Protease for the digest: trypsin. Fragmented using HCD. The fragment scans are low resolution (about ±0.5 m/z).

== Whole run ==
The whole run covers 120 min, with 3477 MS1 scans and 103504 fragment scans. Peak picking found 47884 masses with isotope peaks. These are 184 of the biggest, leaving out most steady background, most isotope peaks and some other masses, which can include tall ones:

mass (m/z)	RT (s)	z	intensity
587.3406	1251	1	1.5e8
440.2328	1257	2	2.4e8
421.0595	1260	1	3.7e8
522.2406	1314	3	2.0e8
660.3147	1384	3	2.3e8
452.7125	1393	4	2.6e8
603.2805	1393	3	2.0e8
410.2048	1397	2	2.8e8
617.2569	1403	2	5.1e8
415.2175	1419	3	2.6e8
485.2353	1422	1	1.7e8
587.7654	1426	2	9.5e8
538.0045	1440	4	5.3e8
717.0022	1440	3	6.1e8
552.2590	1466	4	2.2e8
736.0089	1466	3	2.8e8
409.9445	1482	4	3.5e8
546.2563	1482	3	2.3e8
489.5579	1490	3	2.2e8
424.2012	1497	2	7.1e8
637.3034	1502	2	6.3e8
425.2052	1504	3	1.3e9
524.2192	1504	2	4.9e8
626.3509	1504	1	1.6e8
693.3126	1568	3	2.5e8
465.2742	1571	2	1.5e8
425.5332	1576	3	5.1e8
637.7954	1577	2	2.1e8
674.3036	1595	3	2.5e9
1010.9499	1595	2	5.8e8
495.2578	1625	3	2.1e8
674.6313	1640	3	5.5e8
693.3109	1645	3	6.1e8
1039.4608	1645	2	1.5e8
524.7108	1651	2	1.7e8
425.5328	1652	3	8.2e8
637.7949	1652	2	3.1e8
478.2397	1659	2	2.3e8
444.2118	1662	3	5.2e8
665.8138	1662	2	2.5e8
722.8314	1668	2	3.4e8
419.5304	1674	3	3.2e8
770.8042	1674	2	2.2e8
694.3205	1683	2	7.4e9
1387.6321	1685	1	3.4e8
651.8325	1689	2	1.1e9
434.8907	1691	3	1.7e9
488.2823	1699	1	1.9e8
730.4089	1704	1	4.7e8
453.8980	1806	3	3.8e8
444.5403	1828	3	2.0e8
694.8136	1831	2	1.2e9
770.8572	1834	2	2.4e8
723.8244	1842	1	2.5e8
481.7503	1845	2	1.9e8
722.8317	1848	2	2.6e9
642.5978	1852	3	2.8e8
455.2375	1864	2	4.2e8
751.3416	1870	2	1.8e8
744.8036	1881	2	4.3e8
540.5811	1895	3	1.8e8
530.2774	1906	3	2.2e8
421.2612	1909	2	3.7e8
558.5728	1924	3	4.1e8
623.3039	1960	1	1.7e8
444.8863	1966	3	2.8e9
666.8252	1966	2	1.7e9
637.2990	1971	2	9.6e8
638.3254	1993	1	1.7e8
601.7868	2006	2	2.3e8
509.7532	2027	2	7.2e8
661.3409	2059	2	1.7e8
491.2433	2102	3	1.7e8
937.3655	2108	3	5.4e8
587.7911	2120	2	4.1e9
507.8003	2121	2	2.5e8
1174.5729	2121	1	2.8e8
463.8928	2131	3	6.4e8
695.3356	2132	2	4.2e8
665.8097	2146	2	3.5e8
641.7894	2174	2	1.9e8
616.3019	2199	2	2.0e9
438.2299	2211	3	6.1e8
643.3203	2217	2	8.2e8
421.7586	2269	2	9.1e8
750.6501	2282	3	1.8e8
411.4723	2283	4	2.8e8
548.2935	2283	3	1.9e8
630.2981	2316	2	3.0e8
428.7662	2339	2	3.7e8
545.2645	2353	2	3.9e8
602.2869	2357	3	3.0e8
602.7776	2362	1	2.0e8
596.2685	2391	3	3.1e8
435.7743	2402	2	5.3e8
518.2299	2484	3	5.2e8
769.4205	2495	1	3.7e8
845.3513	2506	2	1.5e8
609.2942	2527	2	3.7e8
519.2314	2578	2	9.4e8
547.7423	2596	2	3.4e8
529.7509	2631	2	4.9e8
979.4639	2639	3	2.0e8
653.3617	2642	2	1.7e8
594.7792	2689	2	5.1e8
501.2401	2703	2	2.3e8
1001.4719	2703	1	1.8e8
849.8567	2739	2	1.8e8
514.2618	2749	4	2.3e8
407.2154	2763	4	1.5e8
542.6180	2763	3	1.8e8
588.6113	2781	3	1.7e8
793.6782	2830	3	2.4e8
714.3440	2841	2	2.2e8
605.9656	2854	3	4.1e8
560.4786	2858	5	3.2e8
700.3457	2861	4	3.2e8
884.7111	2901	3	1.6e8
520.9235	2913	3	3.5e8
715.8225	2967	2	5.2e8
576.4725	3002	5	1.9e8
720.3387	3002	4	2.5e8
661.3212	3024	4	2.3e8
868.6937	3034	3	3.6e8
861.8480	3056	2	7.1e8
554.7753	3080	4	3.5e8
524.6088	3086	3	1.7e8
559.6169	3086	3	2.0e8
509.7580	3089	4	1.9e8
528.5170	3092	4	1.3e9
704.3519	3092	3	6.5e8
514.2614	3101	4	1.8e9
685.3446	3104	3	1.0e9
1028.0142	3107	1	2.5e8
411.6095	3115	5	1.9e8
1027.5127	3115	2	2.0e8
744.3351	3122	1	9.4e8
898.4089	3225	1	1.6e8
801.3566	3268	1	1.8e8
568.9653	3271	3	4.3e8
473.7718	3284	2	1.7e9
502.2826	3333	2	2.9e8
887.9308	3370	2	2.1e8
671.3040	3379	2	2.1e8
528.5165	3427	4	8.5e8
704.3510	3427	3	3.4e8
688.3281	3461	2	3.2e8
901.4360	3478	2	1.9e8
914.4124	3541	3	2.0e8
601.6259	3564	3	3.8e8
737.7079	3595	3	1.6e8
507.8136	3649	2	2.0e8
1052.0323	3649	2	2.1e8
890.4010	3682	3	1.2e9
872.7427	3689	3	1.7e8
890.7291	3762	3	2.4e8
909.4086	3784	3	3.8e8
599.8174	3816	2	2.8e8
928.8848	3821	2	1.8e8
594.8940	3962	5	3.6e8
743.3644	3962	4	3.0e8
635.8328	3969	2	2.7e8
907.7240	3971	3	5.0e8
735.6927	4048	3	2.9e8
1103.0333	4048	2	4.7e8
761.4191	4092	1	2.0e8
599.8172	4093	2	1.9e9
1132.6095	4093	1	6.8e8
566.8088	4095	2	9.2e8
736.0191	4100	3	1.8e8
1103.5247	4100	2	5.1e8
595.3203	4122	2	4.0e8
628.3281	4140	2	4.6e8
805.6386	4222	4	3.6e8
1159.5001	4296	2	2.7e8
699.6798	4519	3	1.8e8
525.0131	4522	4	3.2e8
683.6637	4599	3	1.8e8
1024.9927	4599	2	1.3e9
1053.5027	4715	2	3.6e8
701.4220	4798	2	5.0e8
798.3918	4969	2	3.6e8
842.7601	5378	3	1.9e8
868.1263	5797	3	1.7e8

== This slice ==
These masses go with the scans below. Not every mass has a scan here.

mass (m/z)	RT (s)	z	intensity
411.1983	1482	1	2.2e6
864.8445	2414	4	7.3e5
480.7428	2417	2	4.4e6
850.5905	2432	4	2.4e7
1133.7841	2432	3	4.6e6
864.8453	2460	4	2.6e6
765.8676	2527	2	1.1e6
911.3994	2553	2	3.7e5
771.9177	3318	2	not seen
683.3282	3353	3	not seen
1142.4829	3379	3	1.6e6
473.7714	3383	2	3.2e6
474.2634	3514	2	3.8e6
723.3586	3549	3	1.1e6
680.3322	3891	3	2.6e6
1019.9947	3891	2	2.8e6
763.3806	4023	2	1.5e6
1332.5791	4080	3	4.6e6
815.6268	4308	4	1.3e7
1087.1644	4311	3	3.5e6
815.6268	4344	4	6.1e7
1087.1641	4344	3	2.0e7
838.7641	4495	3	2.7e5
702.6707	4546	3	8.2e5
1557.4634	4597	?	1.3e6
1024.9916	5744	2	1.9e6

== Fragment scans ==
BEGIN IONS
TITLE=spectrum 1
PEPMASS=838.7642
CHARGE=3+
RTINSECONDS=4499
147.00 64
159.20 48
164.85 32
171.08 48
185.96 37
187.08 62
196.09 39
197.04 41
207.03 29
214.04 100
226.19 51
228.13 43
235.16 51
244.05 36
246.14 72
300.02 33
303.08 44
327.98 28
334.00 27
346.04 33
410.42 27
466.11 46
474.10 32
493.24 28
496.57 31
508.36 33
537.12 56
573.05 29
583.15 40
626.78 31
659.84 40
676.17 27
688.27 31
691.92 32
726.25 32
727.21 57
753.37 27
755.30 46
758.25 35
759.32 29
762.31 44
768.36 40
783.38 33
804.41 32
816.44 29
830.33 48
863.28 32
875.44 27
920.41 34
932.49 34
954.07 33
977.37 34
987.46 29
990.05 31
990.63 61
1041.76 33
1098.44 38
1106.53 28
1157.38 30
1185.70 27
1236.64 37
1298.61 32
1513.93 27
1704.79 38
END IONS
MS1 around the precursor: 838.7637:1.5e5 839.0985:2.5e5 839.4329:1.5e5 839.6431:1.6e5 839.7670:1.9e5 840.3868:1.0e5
Suggested sequence: (cam)-SSAYAAFQNRPPSTWLTAYVVK
Probability correct: 0.90
Marked peaks: 147.00: y1 | 159.20: immonium W | 214.04: b2-18 | 228.13: y2-18 | 246.14: y2 | 303.08: b3 | 466.11: b4 | 508.36: y4 | 537.12: b5 | 755.30: b7 | 768.36: b14^2+ | 816.44: y14^2+ | 954.07: y16^2+ | 1106.53: y19^2+ | 1185.70: y21^2+

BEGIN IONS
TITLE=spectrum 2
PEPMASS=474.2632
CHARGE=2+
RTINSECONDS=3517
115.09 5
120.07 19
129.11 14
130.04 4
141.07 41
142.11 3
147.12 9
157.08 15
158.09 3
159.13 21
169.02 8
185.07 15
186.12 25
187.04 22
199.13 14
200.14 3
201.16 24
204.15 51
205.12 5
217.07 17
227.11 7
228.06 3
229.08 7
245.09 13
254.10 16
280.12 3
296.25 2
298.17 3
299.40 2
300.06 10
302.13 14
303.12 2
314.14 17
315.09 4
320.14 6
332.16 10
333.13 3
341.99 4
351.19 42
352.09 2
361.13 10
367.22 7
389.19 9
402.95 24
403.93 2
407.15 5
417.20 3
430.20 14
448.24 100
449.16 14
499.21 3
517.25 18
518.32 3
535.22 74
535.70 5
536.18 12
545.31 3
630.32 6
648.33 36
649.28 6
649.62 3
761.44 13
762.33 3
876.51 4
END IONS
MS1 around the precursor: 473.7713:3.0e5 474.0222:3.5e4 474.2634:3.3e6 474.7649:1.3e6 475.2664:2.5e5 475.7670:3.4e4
Suggested sequence: AN(deam)LLSPFGK
Probability correct: 0.99
Marked peaks: 120.07: immonium F | 129.11: y1-18 | 147.12: y1 | 159.13: a2 | 169.02: b2-18 | 186.12: y2-18 | 204.15: y2 | 300.06: b3 | 351.19: y3 | 352.09: y3 iso1 | 448.24: y4 | 449.16: y4 iso1 | 517.25: y5-18 | 535.22: y5 | 630.32: y6-18 | 648.33: y6 | 649.28: y6 iso1 | 761.44: y7 | 762.33: y7 iso1 | 876.51: y8

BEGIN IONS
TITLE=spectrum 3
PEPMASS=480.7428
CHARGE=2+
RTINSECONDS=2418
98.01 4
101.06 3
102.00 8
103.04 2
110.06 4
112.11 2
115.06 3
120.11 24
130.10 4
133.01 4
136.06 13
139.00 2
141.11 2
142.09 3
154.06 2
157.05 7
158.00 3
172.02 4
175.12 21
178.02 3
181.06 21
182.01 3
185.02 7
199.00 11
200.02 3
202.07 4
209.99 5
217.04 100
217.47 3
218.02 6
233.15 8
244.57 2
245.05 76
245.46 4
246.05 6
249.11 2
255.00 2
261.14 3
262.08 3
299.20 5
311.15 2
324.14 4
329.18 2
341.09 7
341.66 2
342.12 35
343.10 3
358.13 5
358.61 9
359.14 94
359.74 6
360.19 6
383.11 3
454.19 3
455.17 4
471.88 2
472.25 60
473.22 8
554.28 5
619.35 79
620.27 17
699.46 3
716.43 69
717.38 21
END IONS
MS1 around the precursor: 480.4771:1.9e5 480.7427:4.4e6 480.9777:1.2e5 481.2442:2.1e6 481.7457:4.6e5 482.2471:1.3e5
Suggested sequence: DEPFIPSR
Probability correct: 0.99
Marked peaks: 120.11: immonium F | 157.05: y1-18 | 175.12: y1 | 217.04: a2 | 245.05: b2 | 262.08: y2 | 324.14: b3-18 | 342.12: b3 | 358.61: y6^2+ | 359.14: y3 | 472.25: y4 | 473.22: y4 iso1 | 619.35: y5 | 620.27: y5 iso1 | 716.43: y6 | 717.38: y6 iso1

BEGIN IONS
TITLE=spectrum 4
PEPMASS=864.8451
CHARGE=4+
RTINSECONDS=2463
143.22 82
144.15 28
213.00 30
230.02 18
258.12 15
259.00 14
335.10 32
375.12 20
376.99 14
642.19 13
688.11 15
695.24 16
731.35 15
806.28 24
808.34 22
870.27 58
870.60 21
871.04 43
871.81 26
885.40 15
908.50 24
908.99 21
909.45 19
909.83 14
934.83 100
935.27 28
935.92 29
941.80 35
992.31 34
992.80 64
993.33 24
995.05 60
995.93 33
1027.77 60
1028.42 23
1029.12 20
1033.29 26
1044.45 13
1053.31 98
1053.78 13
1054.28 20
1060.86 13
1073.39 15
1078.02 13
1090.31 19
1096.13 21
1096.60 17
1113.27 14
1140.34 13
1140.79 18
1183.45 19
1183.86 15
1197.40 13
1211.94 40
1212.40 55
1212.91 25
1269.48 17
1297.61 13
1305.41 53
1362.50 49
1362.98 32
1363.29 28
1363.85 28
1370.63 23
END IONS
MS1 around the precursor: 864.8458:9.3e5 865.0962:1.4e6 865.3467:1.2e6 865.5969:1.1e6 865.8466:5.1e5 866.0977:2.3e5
Suggested sequence: (cam)-LSTDC(cam)VDADGSSHADGAEWTRDPC(cam)TAC(cam)EC(cam)R
Probability correct: 0.40
Also possible: LSTD(cam)C(cam)VDADGSSHADGAEWTRDPC(cam)TAC(cam)EC(cam)R (confidence 0.10); something else (confidence 0.50)
These differ only in where the modification sits.
Marked peaks, taking the likeliest candidate: 143.22: a1 | 230.02: a2 | 258.12: b2 | 335.10: y2 | 695.24: y5 | 731.35: y18^3+ | 806.28: y12^2+ | 908.99: y24^3+ | 934.83: y15^2+ | 941.80: y25^3+ | 992.80: y16^2+ | 995.05: y26^3+ | 1027.77: y17^2+ | 1053.31: y8 | 1073.39: b10-18 | 1096.60: y18^2+ | 1140.34: y19^2+ | 1183.45: y20^2+ | 1212.40: y21^2+ | 1269.48: y22^2+ | 1305.41: y23^2+ | 1362.50: y24^2+

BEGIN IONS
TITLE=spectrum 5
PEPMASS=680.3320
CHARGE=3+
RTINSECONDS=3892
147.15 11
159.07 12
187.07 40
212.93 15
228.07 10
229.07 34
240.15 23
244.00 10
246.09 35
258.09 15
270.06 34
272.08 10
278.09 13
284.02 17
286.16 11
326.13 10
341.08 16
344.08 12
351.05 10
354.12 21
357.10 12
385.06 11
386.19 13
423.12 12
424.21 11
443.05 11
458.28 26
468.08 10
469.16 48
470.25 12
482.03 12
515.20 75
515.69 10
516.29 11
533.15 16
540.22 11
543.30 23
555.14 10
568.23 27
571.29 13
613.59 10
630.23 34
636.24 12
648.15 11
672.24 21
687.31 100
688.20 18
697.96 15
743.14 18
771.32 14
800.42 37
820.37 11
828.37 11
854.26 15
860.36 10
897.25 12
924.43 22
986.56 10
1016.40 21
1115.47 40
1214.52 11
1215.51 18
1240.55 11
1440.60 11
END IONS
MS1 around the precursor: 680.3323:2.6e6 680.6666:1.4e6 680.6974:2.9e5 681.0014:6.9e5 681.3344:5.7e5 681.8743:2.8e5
Suggested sequence: (pyro)-QELDVEKVEGELGDGPDVK
Probability correct: 0.99
Marked peaks: 147.15: y1 | 229.07: y2-17 | 246.09: y2 | 258.09: y5^2+ | 326.13: a3 | 344.08: y7^2+ or y3-17 | 354.12: b3 | 458.28: y4 | 469.16: b4 | 470.25: b4 iso1 | 515.20: y5 | 540.22: a5 | 568.23: b5 | 630.23: y6 | 672.24: y13^2+ | 687.31: y7 | 688.20: y7 iso1 | 800.42: y8 | 897.25: b17^2+ | 924.43: b8 | 986.56: y10 | 1115.47: y11 | 1214.52: y12

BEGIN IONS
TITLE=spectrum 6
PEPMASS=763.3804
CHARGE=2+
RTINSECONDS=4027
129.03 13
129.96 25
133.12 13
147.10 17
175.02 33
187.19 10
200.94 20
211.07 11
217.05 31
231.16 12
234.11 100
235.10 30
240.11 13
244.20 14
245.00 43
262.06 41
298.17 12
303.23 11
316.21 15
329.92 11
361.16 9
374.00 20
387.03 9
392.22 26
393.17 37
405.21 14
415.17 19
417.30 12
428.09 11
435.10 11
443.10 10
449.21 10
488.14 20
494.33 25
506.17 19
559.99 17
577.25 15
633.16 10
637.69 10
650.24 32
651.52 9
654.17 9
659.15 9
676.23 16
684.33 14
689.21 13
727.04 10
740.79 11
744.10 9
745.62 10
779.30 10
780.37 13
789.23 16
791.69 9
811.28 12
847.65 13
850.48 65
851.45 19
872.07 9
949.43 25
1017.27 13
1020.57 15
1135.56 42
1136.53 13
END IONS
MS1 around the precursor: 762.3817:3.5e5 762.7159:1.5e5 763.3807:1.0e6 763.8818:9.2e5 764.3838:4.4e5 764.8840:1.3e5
Suggested sequence: NFDEAVAEGVTFVK
Probability correct: 0.70
Also possible: NFEDAVAEGVTFVK (confidence 0.20)
More than one peptide fits the precursor and some of the fragments.
Marked peaks, taking the likeliest candidate: 129.03: y1-18 | 147.10: y1 | 234.11: a2 | 245.00: b2-17 | 262.06: b2 | 393.17: y3 | 488.14: b4-18 | 494.33: y4 | 506.17: b4 | 577.25: b5 | 650.24: y6 | 659.15: b6-17 | 676.23: b6 | 779.30: y7 | 850.48: y8 | 851.45: y8 iso1 | 949.43: y9 | 1020.57: y10

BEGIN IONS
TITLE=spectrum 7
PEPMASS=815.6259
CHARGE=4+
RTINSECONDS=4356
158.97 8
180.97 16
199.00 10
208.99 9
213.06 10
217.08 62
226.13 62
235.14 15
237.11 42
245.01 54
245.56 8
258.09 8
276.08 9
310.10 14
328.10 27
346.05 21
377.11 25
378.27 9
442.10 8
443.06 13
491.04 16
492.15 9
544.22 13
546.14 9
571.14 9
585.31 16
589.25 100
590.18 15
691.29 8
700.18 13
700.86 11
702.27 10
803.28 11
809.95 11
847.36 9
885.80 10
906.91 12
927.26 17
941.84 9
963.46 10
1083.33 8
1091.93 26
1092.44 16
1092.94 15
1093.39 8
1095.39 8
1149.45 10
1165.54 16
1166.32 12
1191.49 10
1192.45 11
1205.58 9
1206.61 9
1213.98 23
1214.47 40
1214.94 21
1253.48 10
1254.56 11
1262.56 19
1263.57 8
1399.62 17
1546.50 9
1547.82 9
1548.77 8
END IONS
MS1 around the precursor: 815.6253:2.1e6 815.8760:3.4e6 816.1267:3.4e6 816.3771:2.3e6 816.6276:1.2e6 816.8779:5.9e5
Suggested sequence: DETYVPKPFDGESFTFHADIC(cam)TLPDTEK
Probability correct: 0.99
Marked peaks: 217.08: a2 | 245.01: b2 | 258.09: y2-18 | 276.08: y2 | 328.10: b3-18 | 346.05: b3 | 377.11: y3 | 378.27: y3 iso1 | 491.04: b4-18 | 492.15: y4 | 589.25: y5 | 702.27: y6 | 803.28: y7 | 809.95: y21^3+ | 941.84: y16^2+ | 963.46: y8 | 1091.93: y19^2+ | 1149.45: b20^2+ | 1165.54: y20^2+ | 1191.49: y10 | 1192.45: b10 | 1214.47: y21^2+ | 1262.56: y11 | 1263.57: y11 iso1 | 1399.62: y12

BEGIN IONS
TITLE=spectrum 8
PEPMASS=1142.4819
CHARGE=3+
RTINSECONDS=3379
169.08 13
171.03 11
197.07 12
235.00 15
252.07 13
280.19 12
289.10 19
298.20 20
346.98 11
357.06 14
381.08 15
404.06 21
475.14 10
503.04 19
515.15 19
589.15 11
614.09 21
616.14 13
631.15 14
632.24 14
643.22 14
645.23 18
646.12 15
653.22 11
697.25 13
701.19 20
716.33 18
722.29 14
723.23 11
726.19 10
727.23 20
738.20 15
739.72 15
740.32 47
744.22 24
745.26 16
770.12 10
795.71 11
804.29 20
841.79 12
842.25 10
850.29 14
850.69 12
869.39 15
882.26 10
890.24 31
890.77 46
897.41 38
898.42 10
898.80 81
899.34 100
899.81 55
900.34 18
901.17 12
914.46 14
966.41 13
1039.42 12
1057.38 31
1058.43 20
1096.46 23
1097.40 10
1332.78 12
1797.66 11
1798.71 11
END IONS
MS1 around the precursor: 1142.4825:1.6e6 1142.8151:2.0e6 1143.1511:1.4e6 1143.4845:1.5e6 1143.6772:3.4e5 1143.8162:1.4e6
Suggested sequence: IQC(cam)QDVLEC(cam)ADPVTPPGEC(cam)C(cam)PVC(cam)PHTTGGGN
Probability correct: 0.90
Marked peaks: 643.22: y7 | 645.23: b5 | 716.33: a6 | 722.29: y8-18 | 727.23: b6-17 | 740.32: y8 | 744.22: b6 | 850.29: y16^2+ | 882.26: y9-18 | 899.34: y17^2+ | 900.34: y9 | 901.17: y9 iso1 | 1096.46: y11 | 1097.40: y11 iso1

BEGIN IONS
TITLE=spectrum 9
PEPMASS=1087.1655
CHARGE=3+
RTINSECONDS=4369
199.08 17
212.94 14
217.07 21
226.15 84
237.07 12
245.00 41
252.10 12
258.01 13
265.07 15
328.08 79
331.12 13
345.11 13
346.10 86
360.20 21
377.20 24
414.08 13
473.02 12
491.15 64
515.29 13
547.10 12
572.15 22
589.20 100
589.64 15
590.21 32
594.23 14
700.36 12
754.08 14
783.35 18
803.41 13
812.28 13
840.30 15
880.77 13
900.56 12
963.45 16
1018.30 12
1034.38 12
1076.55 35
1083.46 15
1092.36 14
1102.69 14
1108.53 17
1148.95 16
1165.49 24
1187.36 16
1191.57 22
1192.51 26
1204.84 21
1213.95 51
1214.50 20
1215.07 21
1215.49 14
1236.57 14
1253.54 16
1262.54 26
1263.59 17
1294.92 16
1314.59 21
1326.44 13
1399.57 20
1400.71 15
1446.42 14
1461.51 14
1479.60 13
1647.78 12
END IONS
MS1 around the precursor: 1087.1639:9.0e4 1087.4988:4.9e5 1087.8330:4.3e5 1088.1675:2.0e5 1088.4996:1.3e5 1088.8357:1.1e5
Same neutral mass as scan 7, at another charge and at about the same time. Recurring here: that scan's y3, y5, y7, y8, y10, y11, y12 and y20^2+.
Suggested sequence: DETYVPKPFDGESFTFHADIC(cam)TLPDTEK
Probability correct: 0.99
Marked peaks: 217.07: a2 | 245.00: b2 | 258.01: y2-18 | 328.08: b3-18 | 346.10: b3 | 377.20: y3 | 491.15: b4-18 | 589.20: y5 | 700.36: y12^2+ | 803.41: y7 | 963.45: y8 | 1034.38: y18^2+ | 1076.55: y9 | 1092.36: b19^2+ or y19^2+ | 1148.95: b20^2+ | 1165.49: y20^2+ | 1191.57: y10 | 1192.51: b10 | 1213.95: y21^2+ | 1262.54: y11 | 1263.59: y11 iso1 | 1326.44: y23^2+ | 1399.57: y12 | 1400.71: y12 iso1 | 1647.78: y14

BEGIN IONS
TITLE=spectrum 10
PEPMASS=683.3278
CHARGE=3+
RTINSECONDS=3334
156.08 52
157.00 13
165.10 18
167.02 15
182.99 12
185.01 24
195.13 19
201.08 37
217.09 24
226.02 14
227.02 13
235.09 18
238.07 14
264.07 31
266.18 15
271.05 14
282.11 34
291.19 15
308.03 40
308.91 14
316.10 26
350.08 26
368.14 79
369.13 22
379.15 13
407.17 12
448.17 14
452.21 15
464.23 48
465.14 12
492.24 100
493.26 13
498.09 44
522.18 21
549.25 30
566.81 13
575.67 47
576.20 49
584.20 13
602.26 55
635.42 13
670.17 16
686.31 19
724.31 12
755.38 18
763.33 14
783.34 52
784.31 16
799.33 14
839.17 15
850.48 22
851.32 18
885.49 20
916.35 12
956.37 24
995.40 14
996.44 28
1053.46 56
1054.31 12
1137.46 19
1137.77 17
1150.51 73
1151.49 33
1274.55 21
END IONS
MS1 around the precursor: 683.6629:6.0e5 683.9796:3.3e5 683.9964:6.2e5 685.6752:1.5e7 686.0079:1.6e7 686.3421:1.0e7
Suggested sequence: FC(cam)VPPSPIPPAGPEPHPDH
Probability correct: 0.99
Marked peaks: 156.08: y1 | 271.05: y2 | 308.03: b2 | 368.14: y3 | 369.13: y3 iso1 | 379.15: a3 | 407.17: b3 | 498.09: b9^2+ | 566.81: y11-18^2+ | 576.20: y11^2+ | 602.26: y5 | 724.31: y14^2+ or b14^2+ | 763.33: b15-18^2+ | 885.49: y8 | 956.37: y9 | 995.40: b9 | 1053.46: y10 | 1054.31: y10 iso1 | 1150.51: y11 | 1151.49: y11 iso1

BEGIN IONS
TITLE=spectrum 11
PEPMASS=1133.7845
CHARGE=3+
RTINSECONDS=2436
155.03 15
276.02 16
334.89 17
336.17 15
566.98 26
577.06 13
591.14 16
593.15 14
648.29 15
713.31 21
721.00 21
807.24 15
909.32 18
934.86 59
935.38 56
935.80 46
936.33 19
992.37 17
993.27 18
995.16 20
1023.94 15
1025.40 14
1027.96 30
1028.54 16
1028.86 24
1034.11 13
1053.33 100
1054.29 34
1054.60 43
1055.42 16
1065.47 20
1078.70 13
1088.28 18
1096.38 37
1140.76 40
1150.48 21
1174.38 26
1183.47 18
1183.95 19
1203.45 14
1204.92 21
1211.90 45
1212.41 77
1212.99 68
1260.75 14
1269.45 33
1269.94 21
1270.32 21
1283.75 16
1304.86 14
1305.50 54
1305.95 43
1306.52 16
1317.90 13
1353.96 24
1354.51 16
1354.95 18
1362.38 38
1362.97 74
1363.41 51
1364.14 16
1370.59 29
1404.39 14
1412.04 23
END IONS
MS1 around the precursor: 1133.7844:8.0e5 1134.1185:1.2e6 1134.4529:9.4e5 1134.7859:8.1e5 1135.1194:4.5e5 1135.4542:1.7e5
Suggested sequence: LSTDC(cam)VDADGSSHADGAEWTRDPC(cam)TAC(cam)EC(cam)R
Probability correct: 0.90
Marked peaks: 577.06: b5 | 648.29: a6 | 713.31: y11^2+ | 934.86: y15^2+ | 992.37: y16^2+ | 995.16: y26^3+ | 1027.96: y17^2+ | 1053.33: y8 | 1054.29: y8 iso1 | 1096.38: y18^2+ or y29^3+ | 1150.48: y9-18 | 1174.38: b22^2+ or y20-18^2+ | 1183.95: y20^2+ | 1212.41: y21^2+ | 1269.45: y22^2+ | 1305.50: y23^2+ | 1362.97: y24^2+ | 1412.04: y25^2+

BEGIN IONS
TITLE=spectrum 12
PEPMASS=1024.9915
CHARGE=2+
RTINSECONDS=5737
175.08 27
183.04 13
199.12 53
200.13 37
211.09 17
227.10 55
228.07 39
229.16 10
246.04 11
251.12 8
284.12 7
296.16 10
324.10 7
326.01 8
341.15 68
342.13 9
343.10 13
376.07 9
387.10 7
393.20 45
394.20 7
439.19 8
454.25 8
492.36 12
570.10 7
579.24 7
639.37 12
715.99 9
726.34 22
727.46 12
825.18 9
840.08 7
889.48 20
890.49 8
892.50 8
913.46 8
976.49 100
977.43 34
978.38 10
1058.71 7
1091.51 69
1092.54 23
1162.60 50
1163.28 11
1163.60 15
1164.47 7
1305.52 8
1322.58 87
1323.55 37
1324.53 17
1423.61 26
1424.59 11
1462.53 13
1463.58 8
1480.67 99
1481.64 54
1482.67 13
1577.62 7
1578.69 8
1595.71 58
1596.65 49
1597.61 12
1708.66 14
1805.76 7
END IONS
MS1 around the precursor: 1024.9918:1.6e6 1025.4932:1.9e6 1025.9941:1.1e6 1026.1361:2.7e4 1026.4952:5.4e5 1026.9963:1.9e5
Suggested sequence: LLNLDGTC(cam)ADSYSFVFAR
Probability correct: 0.99
Marked peaks: 175.08: y1 | 199.12: a2 | 227.10: b2 | 246.04: y2 | 324.10: b3-17 | 341.15: b3 | 393.20: y3 | 394.20: y3 iso1 | 454.25: b4 | 492.36: y4 | 639.37: y5 | 726.34: y6 | 889.48: y7 | 890.49: y7 iso1 | 976.49: y8 | 977.43: y8 iso1 | 1091.51: y9 | 1092.54: y9 iso1 | 1162.60: y10 | 1305.52: b12-18 or y11-17 | 1322.58: y11 | 1423.61: y12 | 1424.59: y12 iso1 | 1462.53: y13-18 | 1480.67: y13 | 1481.64: y13 iso1 | 1577.62: y14-18 | 1578.69: y14-17 | 1595.71: y14 | 1596.65: y14 iso1 | 1708.66: y15 | 1805.76: y16-17

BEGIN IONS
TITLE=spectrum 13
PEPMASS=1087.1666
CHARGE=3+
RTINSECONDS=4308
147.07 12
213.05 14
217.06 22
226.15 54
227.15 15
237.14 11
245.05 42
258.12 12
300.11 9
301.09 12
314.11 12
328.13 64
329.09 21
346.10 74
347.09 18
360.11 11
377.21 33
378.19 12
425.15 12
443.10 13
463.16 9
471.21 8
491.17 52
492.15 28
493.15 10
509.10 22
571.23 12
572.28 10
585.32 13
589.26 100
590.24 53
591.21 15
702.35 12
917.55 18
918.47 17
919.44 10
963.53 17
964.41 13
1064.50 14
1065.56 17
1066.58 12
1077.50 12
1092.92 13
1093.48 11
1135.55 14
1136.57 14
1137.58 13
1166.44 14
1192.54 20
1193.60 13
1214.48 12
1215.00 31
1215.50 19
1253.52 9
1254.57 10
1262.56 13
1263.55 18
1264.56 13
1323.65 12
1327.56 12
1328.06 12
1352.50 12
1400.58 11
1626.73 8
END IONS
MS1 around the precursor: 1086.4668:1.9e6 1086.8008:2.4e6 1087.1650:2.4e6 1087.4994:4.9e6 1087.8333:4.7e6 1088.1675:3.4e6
Same precursor as scan 9. Recurring here: that scan's b2, b3, b10, y3, y5, y8 and y11.
Suggested sequence: DETYVPKPFDGESFTFHADIC(cam)TLPDTEK
Probability correct: 0.99
Marked peaks: 147.07: y1 | 217.06: a2 | 245.05: b2 | 258.12: y2-18 | 328.13: b3-18 | 346.10: b3 | 360.11: y3-17 | 377.21: y3 | 491.17: b4-18 | 509.10: b4 | 571.23: y5-18 | 589.26: y5 | 702.35: y6 | 963.53: y8 | 1077.50: b9 | 1092.92: b19^2+ | 1192.54: b10 | 1193.60: b10 iso1 | 1214.48: y21^2+ | 1262.56: y11 | 1327.56: b23-17^2+ or b23-18^2+

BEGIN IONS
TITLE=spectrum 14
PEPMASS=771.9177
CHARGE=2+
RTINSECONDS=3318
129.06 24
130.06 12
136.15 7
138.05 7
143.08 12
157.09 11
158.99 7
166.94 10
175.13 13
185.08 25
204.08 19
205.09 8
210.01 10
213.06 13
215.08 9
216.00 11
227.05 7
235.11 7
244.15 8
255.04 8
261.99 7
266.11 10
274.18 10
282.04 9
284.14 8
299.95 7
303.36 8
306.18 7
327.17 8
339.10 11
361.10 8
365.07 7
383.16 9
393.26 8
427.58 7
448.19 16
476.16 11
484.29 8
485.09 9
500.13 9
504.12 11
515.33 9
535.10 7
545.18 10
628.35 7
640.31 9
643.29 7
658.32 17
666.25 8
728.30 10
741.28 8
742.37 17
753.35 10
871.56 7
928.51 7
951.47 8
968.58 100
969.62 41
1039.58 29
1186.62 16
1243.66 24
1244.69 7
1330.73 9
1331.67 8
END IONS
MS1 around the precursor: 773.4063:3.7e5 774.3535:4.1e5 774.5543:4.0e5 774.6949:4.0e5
Suggested sequence: DPSGFAPEVQKIVR
Probability correct: 0.99
Marked peaks: 157.09: y1-18 | 175.13: y1 | 185.08: a2 | 213.06: b2 | 274.18: y2 | 282.04: b3-18 | 299.95: b3 | 339.10: b4-18 | 476.16: a5 | 504.12: b5 | 515.33: y4 | 643.29: y5 | 742.37: y6 | 871.56: y7 | 951.47: y8-17 | 968.58: y8 | 969.62: y8 iso1 | 1039.58: y9 | 1186.62: y10 | 1243.66: y11 | 1244.69: y11 iso1 | 1330.73: y12 | 1331.67: y12 iso1

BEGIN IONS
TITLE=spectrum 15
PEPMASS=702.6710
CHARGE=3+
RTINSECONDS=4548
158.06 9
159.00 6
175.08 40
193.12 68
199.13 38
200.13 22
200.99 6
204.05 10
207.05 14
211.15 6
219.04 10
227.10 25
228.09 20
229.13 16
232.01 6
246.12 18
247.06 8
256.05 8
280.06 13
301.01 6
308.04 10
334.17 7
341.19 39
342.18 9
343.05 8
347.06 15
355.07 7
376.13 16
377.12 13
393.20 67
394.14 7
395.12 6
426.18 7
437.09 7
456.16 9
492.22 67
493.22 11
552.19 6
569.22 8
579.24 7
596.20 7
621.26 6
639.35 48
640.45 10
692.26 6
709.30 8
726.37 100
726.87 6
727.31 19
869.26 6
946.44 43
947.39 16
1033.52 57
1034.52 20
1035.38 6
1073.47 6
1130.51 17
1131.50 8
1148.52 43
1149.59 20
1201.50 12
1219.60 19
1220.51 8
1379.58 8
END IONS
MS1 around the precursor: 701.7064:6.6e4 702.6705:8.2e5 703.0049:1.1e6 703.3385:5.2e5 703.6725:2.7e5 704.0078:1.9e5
Suggested sequence: unassigned

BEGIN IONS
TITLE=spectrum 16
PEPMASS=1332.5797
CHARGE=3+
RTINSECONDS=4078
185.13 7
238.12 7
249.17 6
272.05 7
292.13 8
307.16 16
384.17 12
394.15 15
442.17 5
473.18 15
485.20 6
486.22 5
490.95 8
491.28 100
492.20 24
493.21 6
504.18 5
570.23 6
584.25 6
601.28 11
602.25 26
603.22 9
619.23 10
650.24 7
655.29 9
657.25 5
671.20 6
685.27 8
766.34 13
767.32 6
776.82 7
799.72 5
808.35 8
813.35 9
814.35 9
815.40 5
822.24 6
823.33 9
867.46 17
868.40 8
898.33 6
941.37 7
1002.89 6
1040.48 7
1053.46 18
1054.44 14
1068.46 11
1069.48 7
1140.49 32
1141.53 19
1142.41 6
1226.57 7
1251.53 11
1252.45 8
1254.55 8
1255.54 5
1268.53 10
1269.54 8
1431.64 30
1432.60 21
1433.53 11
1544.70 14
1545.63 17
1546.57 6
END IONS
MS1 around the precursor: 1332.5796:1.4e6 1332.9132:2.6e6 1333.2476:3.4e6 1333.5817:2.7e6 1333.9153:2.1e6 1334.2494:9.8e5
Suggested sequence: not identified

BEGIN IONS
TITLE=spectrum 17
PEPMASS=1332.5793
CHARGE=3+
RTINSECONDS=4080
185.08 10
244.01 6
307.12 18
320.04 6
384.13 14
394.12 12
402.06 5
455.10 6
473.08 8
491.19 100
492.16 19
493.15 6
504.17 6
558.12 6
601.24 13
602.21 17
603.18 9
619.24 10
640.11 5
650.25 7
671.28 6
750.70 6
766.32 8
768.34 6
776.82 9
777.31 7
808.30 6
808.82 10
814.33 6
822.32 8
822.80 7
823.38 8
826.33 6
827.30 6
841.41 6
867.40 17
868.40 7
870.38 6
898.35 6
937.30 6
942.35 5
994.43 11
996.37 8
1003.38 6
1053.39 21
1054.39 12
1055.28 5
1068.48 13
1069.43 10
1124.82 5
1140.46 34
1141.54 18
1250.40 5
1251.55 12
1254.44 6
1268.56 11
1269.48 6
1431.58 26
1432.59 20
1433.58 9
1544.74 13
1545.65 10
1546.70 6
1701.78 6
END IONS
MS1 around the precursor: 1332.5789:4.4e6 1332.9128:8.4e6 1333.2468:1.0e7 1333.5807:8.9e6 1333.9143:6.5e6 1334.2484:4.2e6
Suggested sequence: ADPSAQTGIC(cam)M(cam)AVEGDNC(cam)VFDGVIYQSGETFQPSC(cam)K
Probability correct: 0.20
Also possible: ADPSAQTGIC(cam)MAVE(cam)GDNC(cam)VFDGVIYQSGETFQPSC(cam)K (confidence 0.15); (cam)-ADPSAQTGIC(cam)MAVEGDNC(cam)VFDGVIYQSGETFQPSC(cam)K (confidence 0.15); ADPSAQTGIC(cam)MAVEGDNC(cam)VFD(cam)GVIYQSGETFQPSC(cam)K (confidence 0.10); something else (confidence 0.40)
These differ only in where the modification sits.
Marked peaks, taking the likeliest candidate: 307.12: y2 | 384.13: y6^2+ | 394.12: y3 | 491.19: y4 | 492.16: y4 iso1 | 601.24: y5-18 | 602.21: y5-17 | 619.24: y5 | 671.28: b7 | 766.32: y6 | 822.32: y14^2+ | 823.38: b9-18 | 841.41: b9 | 867.40: y7 | 868.40: y7 iso1 | 996.37: y8 | 1053.39: y9 | 1054.39: y9 iso1 | 1140.46: y10 | 1141.54: y10 iso1 | 1251.55: y11-17 | 1254.44: y22^2+ | 1268.56: y11 | 1269.48: y11 iso1 | 1431.58: y12 | 1432.59: y12 iso1 | 1544.74: y13

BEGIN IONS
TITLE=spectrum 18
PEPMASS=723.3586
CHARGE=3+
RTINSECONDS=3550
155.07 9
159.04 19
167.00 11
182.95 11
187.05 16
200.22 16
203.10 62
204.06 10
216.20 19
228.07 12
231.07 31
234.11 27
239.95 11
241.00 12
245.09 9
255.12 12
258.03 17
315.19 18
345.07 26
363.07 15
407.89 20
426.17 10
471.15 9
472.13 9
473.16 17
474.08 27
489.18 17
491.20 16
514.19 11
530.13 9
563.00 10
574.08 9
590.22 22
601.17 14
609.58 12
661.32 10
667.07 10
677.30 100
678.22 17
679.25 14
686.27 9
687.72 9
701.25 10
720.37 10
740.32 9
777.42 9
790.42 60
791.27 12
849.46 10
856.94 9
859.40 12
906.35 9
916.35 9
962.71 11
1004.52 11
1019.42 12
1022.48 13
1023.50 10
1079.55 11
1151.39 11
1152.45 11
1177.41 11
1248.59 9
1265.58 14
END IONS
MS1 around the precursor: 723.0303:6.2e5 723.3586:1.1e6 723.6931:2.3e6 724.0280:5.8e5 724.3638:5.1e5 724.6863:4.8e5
Suggested sequence: TEEELKEYENLISVQESK
Probability correct: 0.99
Marked peaks: 203.10: a2 | 231.07: b2 | 234.11: y2 | 363.07: y3 | 471.15: b4-18 | 473.16: y4-18 | 489.18: b4 | 491.20: y4 | 574.08: y10^2+ | 590.22: y5 | 677.30: y6 | 678.22: y6 iso1 | 790.42: y7 | 791.27: y7 iso1 | 859.40: b7 | 1022.48: b8 | 1023.50: b8 iso1 | 1151.39: b9 | 1265.58: b10

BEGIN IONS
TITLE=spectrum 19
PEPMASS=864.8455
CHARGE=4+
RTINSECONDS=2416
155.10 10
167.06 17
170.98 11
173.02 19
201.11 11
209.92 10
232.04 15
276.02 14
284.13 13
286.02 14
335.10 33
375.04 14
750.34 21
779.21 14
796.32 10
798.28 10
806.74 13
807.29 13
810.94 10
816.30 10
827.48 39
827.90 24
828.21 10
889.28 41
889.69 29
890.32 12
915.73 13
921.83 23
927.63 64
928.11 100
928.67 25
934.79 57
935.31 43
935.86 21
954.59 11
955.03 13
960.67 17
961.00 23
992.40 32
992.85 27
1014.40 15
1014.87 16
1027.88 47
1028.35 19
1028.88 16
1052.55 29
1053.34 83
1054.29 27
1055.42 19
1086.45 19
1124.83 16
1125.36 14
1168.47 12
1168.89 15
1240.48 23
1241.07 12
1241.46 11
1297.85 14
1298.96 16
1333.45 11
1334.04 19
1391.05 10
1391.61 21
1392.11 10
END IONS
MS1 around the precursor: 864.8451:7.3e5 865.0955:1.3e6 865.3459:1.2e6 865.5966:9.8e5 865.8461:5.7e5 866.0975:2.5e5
Compared with scan 11, this peptide measures about 57.02 Da heavier. Shared peaks include scan 11's y8, y15^2+, y16^2+ and y17^2+. Shifted by that mass, divided by the ion's charge: scan 11's y21^2+ to 1240.48, y24^2+ to 1391.05, y26^3+ to 1014.40.
Suggested sequence: LSTDC(cam)VDADGSSH(cam)ADGAEWTRDPC(cam)TAC(cam)EC(cam)R
Probability correct: 0.85
Also possible: something else (confidence 0.15)
Marked peaks: 173.02: a2 | 201.11: b2 | 284.13: b3-18 | 335.10: y2 | 796.32: y6 | 827.48: y21^3+ | 889.28: y23^3+ | 928.11: y24^3+ | 934.79: y15^2+ | 961.00: y25^3+ | 992.40: y16^2+ | 1014.40: y26^3+ | 1027.88: y17^2+ | 1052.55: y27^3+ | 1053.34: y8 | 1054.29: y8 iso1 | 1124.83: y18^2+ | 1168.89: y19^2+ | 1240.48: y21^2+ | 1333.45: y23^2+ | 1391.05: y24^2+

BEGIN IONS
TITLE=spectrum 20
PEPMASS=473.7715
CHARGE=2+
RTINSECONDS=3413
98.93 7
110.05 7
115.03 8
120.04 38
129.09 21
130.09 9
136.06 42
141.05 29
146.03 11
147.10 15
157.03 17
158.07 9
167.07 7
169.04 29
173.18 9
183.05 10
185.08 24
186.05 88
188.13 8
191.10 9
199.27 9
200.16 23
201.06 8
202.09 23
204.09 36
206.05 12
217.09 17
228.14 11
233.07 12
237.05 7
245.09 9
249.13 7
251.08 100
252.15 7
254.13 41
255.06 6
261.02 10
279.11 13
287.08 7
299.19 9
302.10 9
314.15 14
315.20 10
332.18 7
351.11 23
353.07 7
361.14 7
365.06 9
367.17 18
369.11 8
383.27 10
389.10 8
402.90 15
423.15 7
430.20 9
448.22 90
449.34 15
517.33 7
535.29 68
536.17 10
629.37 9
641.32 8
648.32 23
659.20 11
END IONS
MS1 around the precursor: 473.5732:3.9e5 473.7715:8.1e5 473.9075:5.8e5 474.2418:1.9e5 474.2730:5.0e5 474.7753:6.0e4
Against scan 2, this peptide measures about 0.98 Da lighter. Recurring here: that scan's y1, y2, y3, y4, y5 and y6.
Suggested sequence: ANLLSPFGK
Probability correct: 0.99
Marked peaks: 120.04: immonium F | 129.09: y1-18 | 147.10: y1 | 169.04: b2-17 | 186.05: b2 | 204.09: y2 | 299.19: b3 | 351.11: y3 | 448.22: y4 | 449.34: y4 iso1 | 517.33: y5-18 | 535.29: y5 | 536.17: y5 iso1 | 648.32: y6

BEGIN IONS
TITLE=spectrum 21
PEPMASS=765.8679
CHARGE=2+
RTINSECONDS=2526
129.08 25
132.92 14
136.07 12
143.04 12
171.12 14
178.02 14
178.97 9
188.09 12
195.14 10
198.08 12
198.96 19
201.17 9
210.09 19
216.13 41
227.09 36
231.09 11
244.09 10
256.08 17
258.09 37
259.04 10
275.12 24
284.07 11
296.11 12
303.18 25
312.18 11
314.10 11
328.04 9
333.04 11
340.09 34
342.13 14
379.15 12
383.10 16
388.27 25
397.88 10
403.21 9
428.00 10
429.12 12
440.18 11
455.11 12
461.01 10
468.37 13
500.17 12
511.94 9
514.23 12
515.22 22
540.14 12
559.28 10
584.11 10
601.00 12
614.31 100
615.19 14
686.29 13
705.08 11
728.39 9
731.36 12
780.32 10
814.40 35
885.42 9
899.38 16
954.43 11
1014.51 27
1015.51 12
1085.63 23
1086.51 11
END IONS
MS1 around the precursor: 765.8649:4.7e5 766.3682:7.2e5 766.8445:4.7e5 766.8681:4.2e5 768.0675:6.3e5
Suggested sequence: NTDDAEASLPEIQK
Probability correct: 0.99
Marked peaks: 129.08: y1-18 | 188.09: a2 | 198.08: b2-18 | 198.96: b2-17 | 216.13: b2 | 258.09: y2-17 | 275.12: y2 | 303.18: a3 | 314.10: b3-17 | 388.27: y3 | 429.12: b4-17 | 500.17: b5-17 | 601.00: y11^2+ | 614.31: y5 | 615.19: y5 iso1 | 814.40: y7 | 885.42: y8 | 899.38: b9-18 | 1014.51: y9 | 1015.51: y9 iso1 | 1085.63: y10 | 1086.51: y10 iso1

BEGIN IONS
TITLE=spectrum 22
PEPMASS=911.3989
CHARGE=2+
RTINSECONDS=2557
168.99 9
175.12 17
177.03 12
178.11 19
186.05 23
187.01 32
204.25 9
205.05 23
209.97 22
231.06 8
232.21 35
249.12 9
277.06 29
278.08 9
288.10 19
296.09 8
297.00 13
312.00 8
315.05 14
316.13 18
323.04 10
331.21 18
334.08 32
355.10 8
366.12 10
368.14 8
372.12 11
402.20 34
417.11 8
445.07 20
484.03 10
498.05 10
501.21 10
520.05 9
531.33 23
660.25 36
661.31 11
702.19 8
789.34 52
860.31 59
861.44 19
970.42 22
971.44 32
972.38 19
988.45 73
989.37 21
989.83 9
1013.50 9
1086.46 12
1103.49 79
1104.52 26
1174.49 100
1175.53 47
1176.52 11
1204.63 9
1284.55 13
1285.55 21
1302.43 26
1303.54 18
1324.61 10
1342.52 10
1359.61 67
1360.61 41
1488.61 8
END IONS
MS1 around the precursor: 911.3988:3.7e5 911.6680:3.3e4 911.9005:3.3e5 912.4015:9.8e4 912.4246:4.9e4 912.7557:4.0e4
Suggested sequence: EGFEGQADQAEEEAVGR
Probability correct: 0.99
Marked peaks: 168.99: b2-18 | 175.12: y1 | 187.01: b2 | 232.21: y2 | 316.13: b3-18 | 331.21: y3 | 334.08: b3 | 402.20: y4 | 445.07: b4-18 | 520.05: b5 | 531.33: y5 | 660.25: y6 | 661.31: y6 iso1 | 702.19: b7-17 | 789.34: y7 | 860.31: y8 | 861.44: y8 iso1 | 970.42: y9-18 | 971.44: y9-17 | 972.38: y9-17 iso1 | 988.45: y9 | 989.37: y9 iso1 | 1086.46: y10-17 | 1103.49: y10 | 1104.52: y10 iso1 | 1174.49: y11 | 1175.53: y11 iso1 | 1284.55: y12-18 | 1285.55: y12-17 | 1302.43: y12 | 1303.54: y12 iso1 | 1342.52: y13-17 | 1359.61: y13 | 1360.61: y13 iso1 | 1488.61: y14

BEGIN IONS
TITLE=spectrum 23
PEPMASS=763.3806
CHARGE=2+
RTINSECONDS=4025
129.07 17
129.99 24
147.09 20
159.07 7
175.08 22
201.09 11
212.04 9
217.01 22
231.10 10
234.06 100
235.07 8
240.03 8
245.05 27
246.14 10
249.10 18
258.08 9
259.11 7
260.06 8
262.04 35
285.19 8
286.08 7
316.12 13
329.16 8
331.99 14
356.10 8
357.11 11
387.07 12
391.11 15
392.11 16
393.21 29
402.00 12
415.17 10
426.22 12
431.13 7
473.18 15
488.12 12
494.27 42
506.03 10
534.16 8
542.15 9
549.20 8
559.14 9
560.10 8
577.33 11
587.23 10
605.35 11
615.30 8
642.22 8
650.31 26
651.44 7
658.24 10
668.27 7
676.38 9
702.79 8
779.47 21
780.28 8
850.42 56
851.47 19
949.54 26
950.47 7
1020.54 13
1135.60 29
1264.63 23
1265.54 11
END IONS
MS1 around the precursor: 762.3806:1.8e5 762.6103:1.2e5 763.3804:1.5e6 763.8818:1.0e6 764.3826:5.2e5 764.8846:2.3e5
Suggested sequence: NFEDAVAEGVTFVK
Probability correct: 0.98
Marked peaks: 129.07: y1-18 | 129.99: y1-17 | 147.09: y1 | 234.06: a2 | 245.05: b2-17 | 246.14: y2 | 262.04: b2 | 391.11: b3 | 393.21: y3 | 488.12: b4-18 | 494.27: y4 | 506.03: b4 | 549.20: a5 | 559.14: b5-18 | 577.33: b5 | 650.31: y6 | 651.44: y6 iso1 | 658.24: b6-18 | 676.38: b6 | 779.47: y7 | 780.28: y7 iso1 | 850.42: y8 | 851.47: y8 iso1 | 949.54: y9 | 950.47: y9 iso1 | 1020.54: y10 | 1135.60: y11 | 1264.63: y12 | 1265.54: y12 iso1

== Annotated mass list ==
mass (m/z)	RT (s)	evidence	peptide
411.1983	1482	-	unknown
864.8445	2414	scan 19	LSTDC(cam)VDADGSSH(cam)ADGAEWTRDPC(cam)TAC(cam)EC(cam)R
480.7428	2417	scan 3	DEPFIPSR
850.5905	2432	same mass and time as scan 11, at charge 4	LSTDC(cam)VDADGSSHADGAEWTRDPC(cam)TAC(cam)EC(cam)R
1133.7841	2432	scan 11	LSTDC(cam)VDADGSSHADGAEWTRDPC(cam)TAC(cam)EC(cam)R
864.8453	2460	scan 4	(cam)-LSTDC(cam)VDADGSSHADGAEWTRDPC(cam)TAC(cam)EC(cam)R (only a guess)
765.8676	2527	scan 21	NTDDAEASLPEIQK
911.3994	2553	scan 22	EGFEGQADQAEEEAVGR
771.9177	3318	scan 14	DPSGFAPEVQKIVR
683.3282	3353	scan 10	FC(cam)VPPSPIPPAGPEPHPDH
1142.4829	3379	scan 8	IQC(cam)QDVLEC(cam)ADPVTPPGEC(cam)C(cam)PVC(cam)PHTTGGGN
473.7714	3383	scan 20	ANLLSPFGK
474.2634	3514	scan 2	AN(deam)LLSPFGK
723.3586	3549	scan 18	TEEELKEYENLISVQESK
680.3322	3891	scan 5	(pyro)-QELDVEKVEGELGDGPDVK
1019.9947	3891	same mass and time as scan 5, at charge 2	(pyro)-QELDVEKVEGELGDGPDVK
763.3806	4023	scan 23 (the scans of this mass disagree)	NFEDAVAEGVTFVK
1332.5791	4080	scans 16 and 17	ADPSAQTGIC(cam)M(cam)AVEGDNC(cam)VFDGVIYQSGETFQPSC(cam)K (only a guess)
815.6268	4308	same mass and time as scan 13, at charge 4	DETYVPKPFDGESFTFHADIC(cam)TLPDTEK
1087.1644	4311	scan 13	DETYVPKPFDGESFTFHADIC(cam)TLPDTEK
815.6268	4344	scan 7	DETYVPKPFDGESFTFHADIC(cam)TLPDTEK
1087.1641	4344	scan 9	DETYVPKPFDGESFTFHADIC(cam)TLPDTEK
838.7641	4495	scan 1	(cam)-SSAYAAFQNRPPSTWLTAYVVK
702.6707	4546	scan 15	unknown
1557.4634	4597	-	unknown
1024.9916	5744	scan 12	LLNLDGTC(cam)ADSYSFVFAR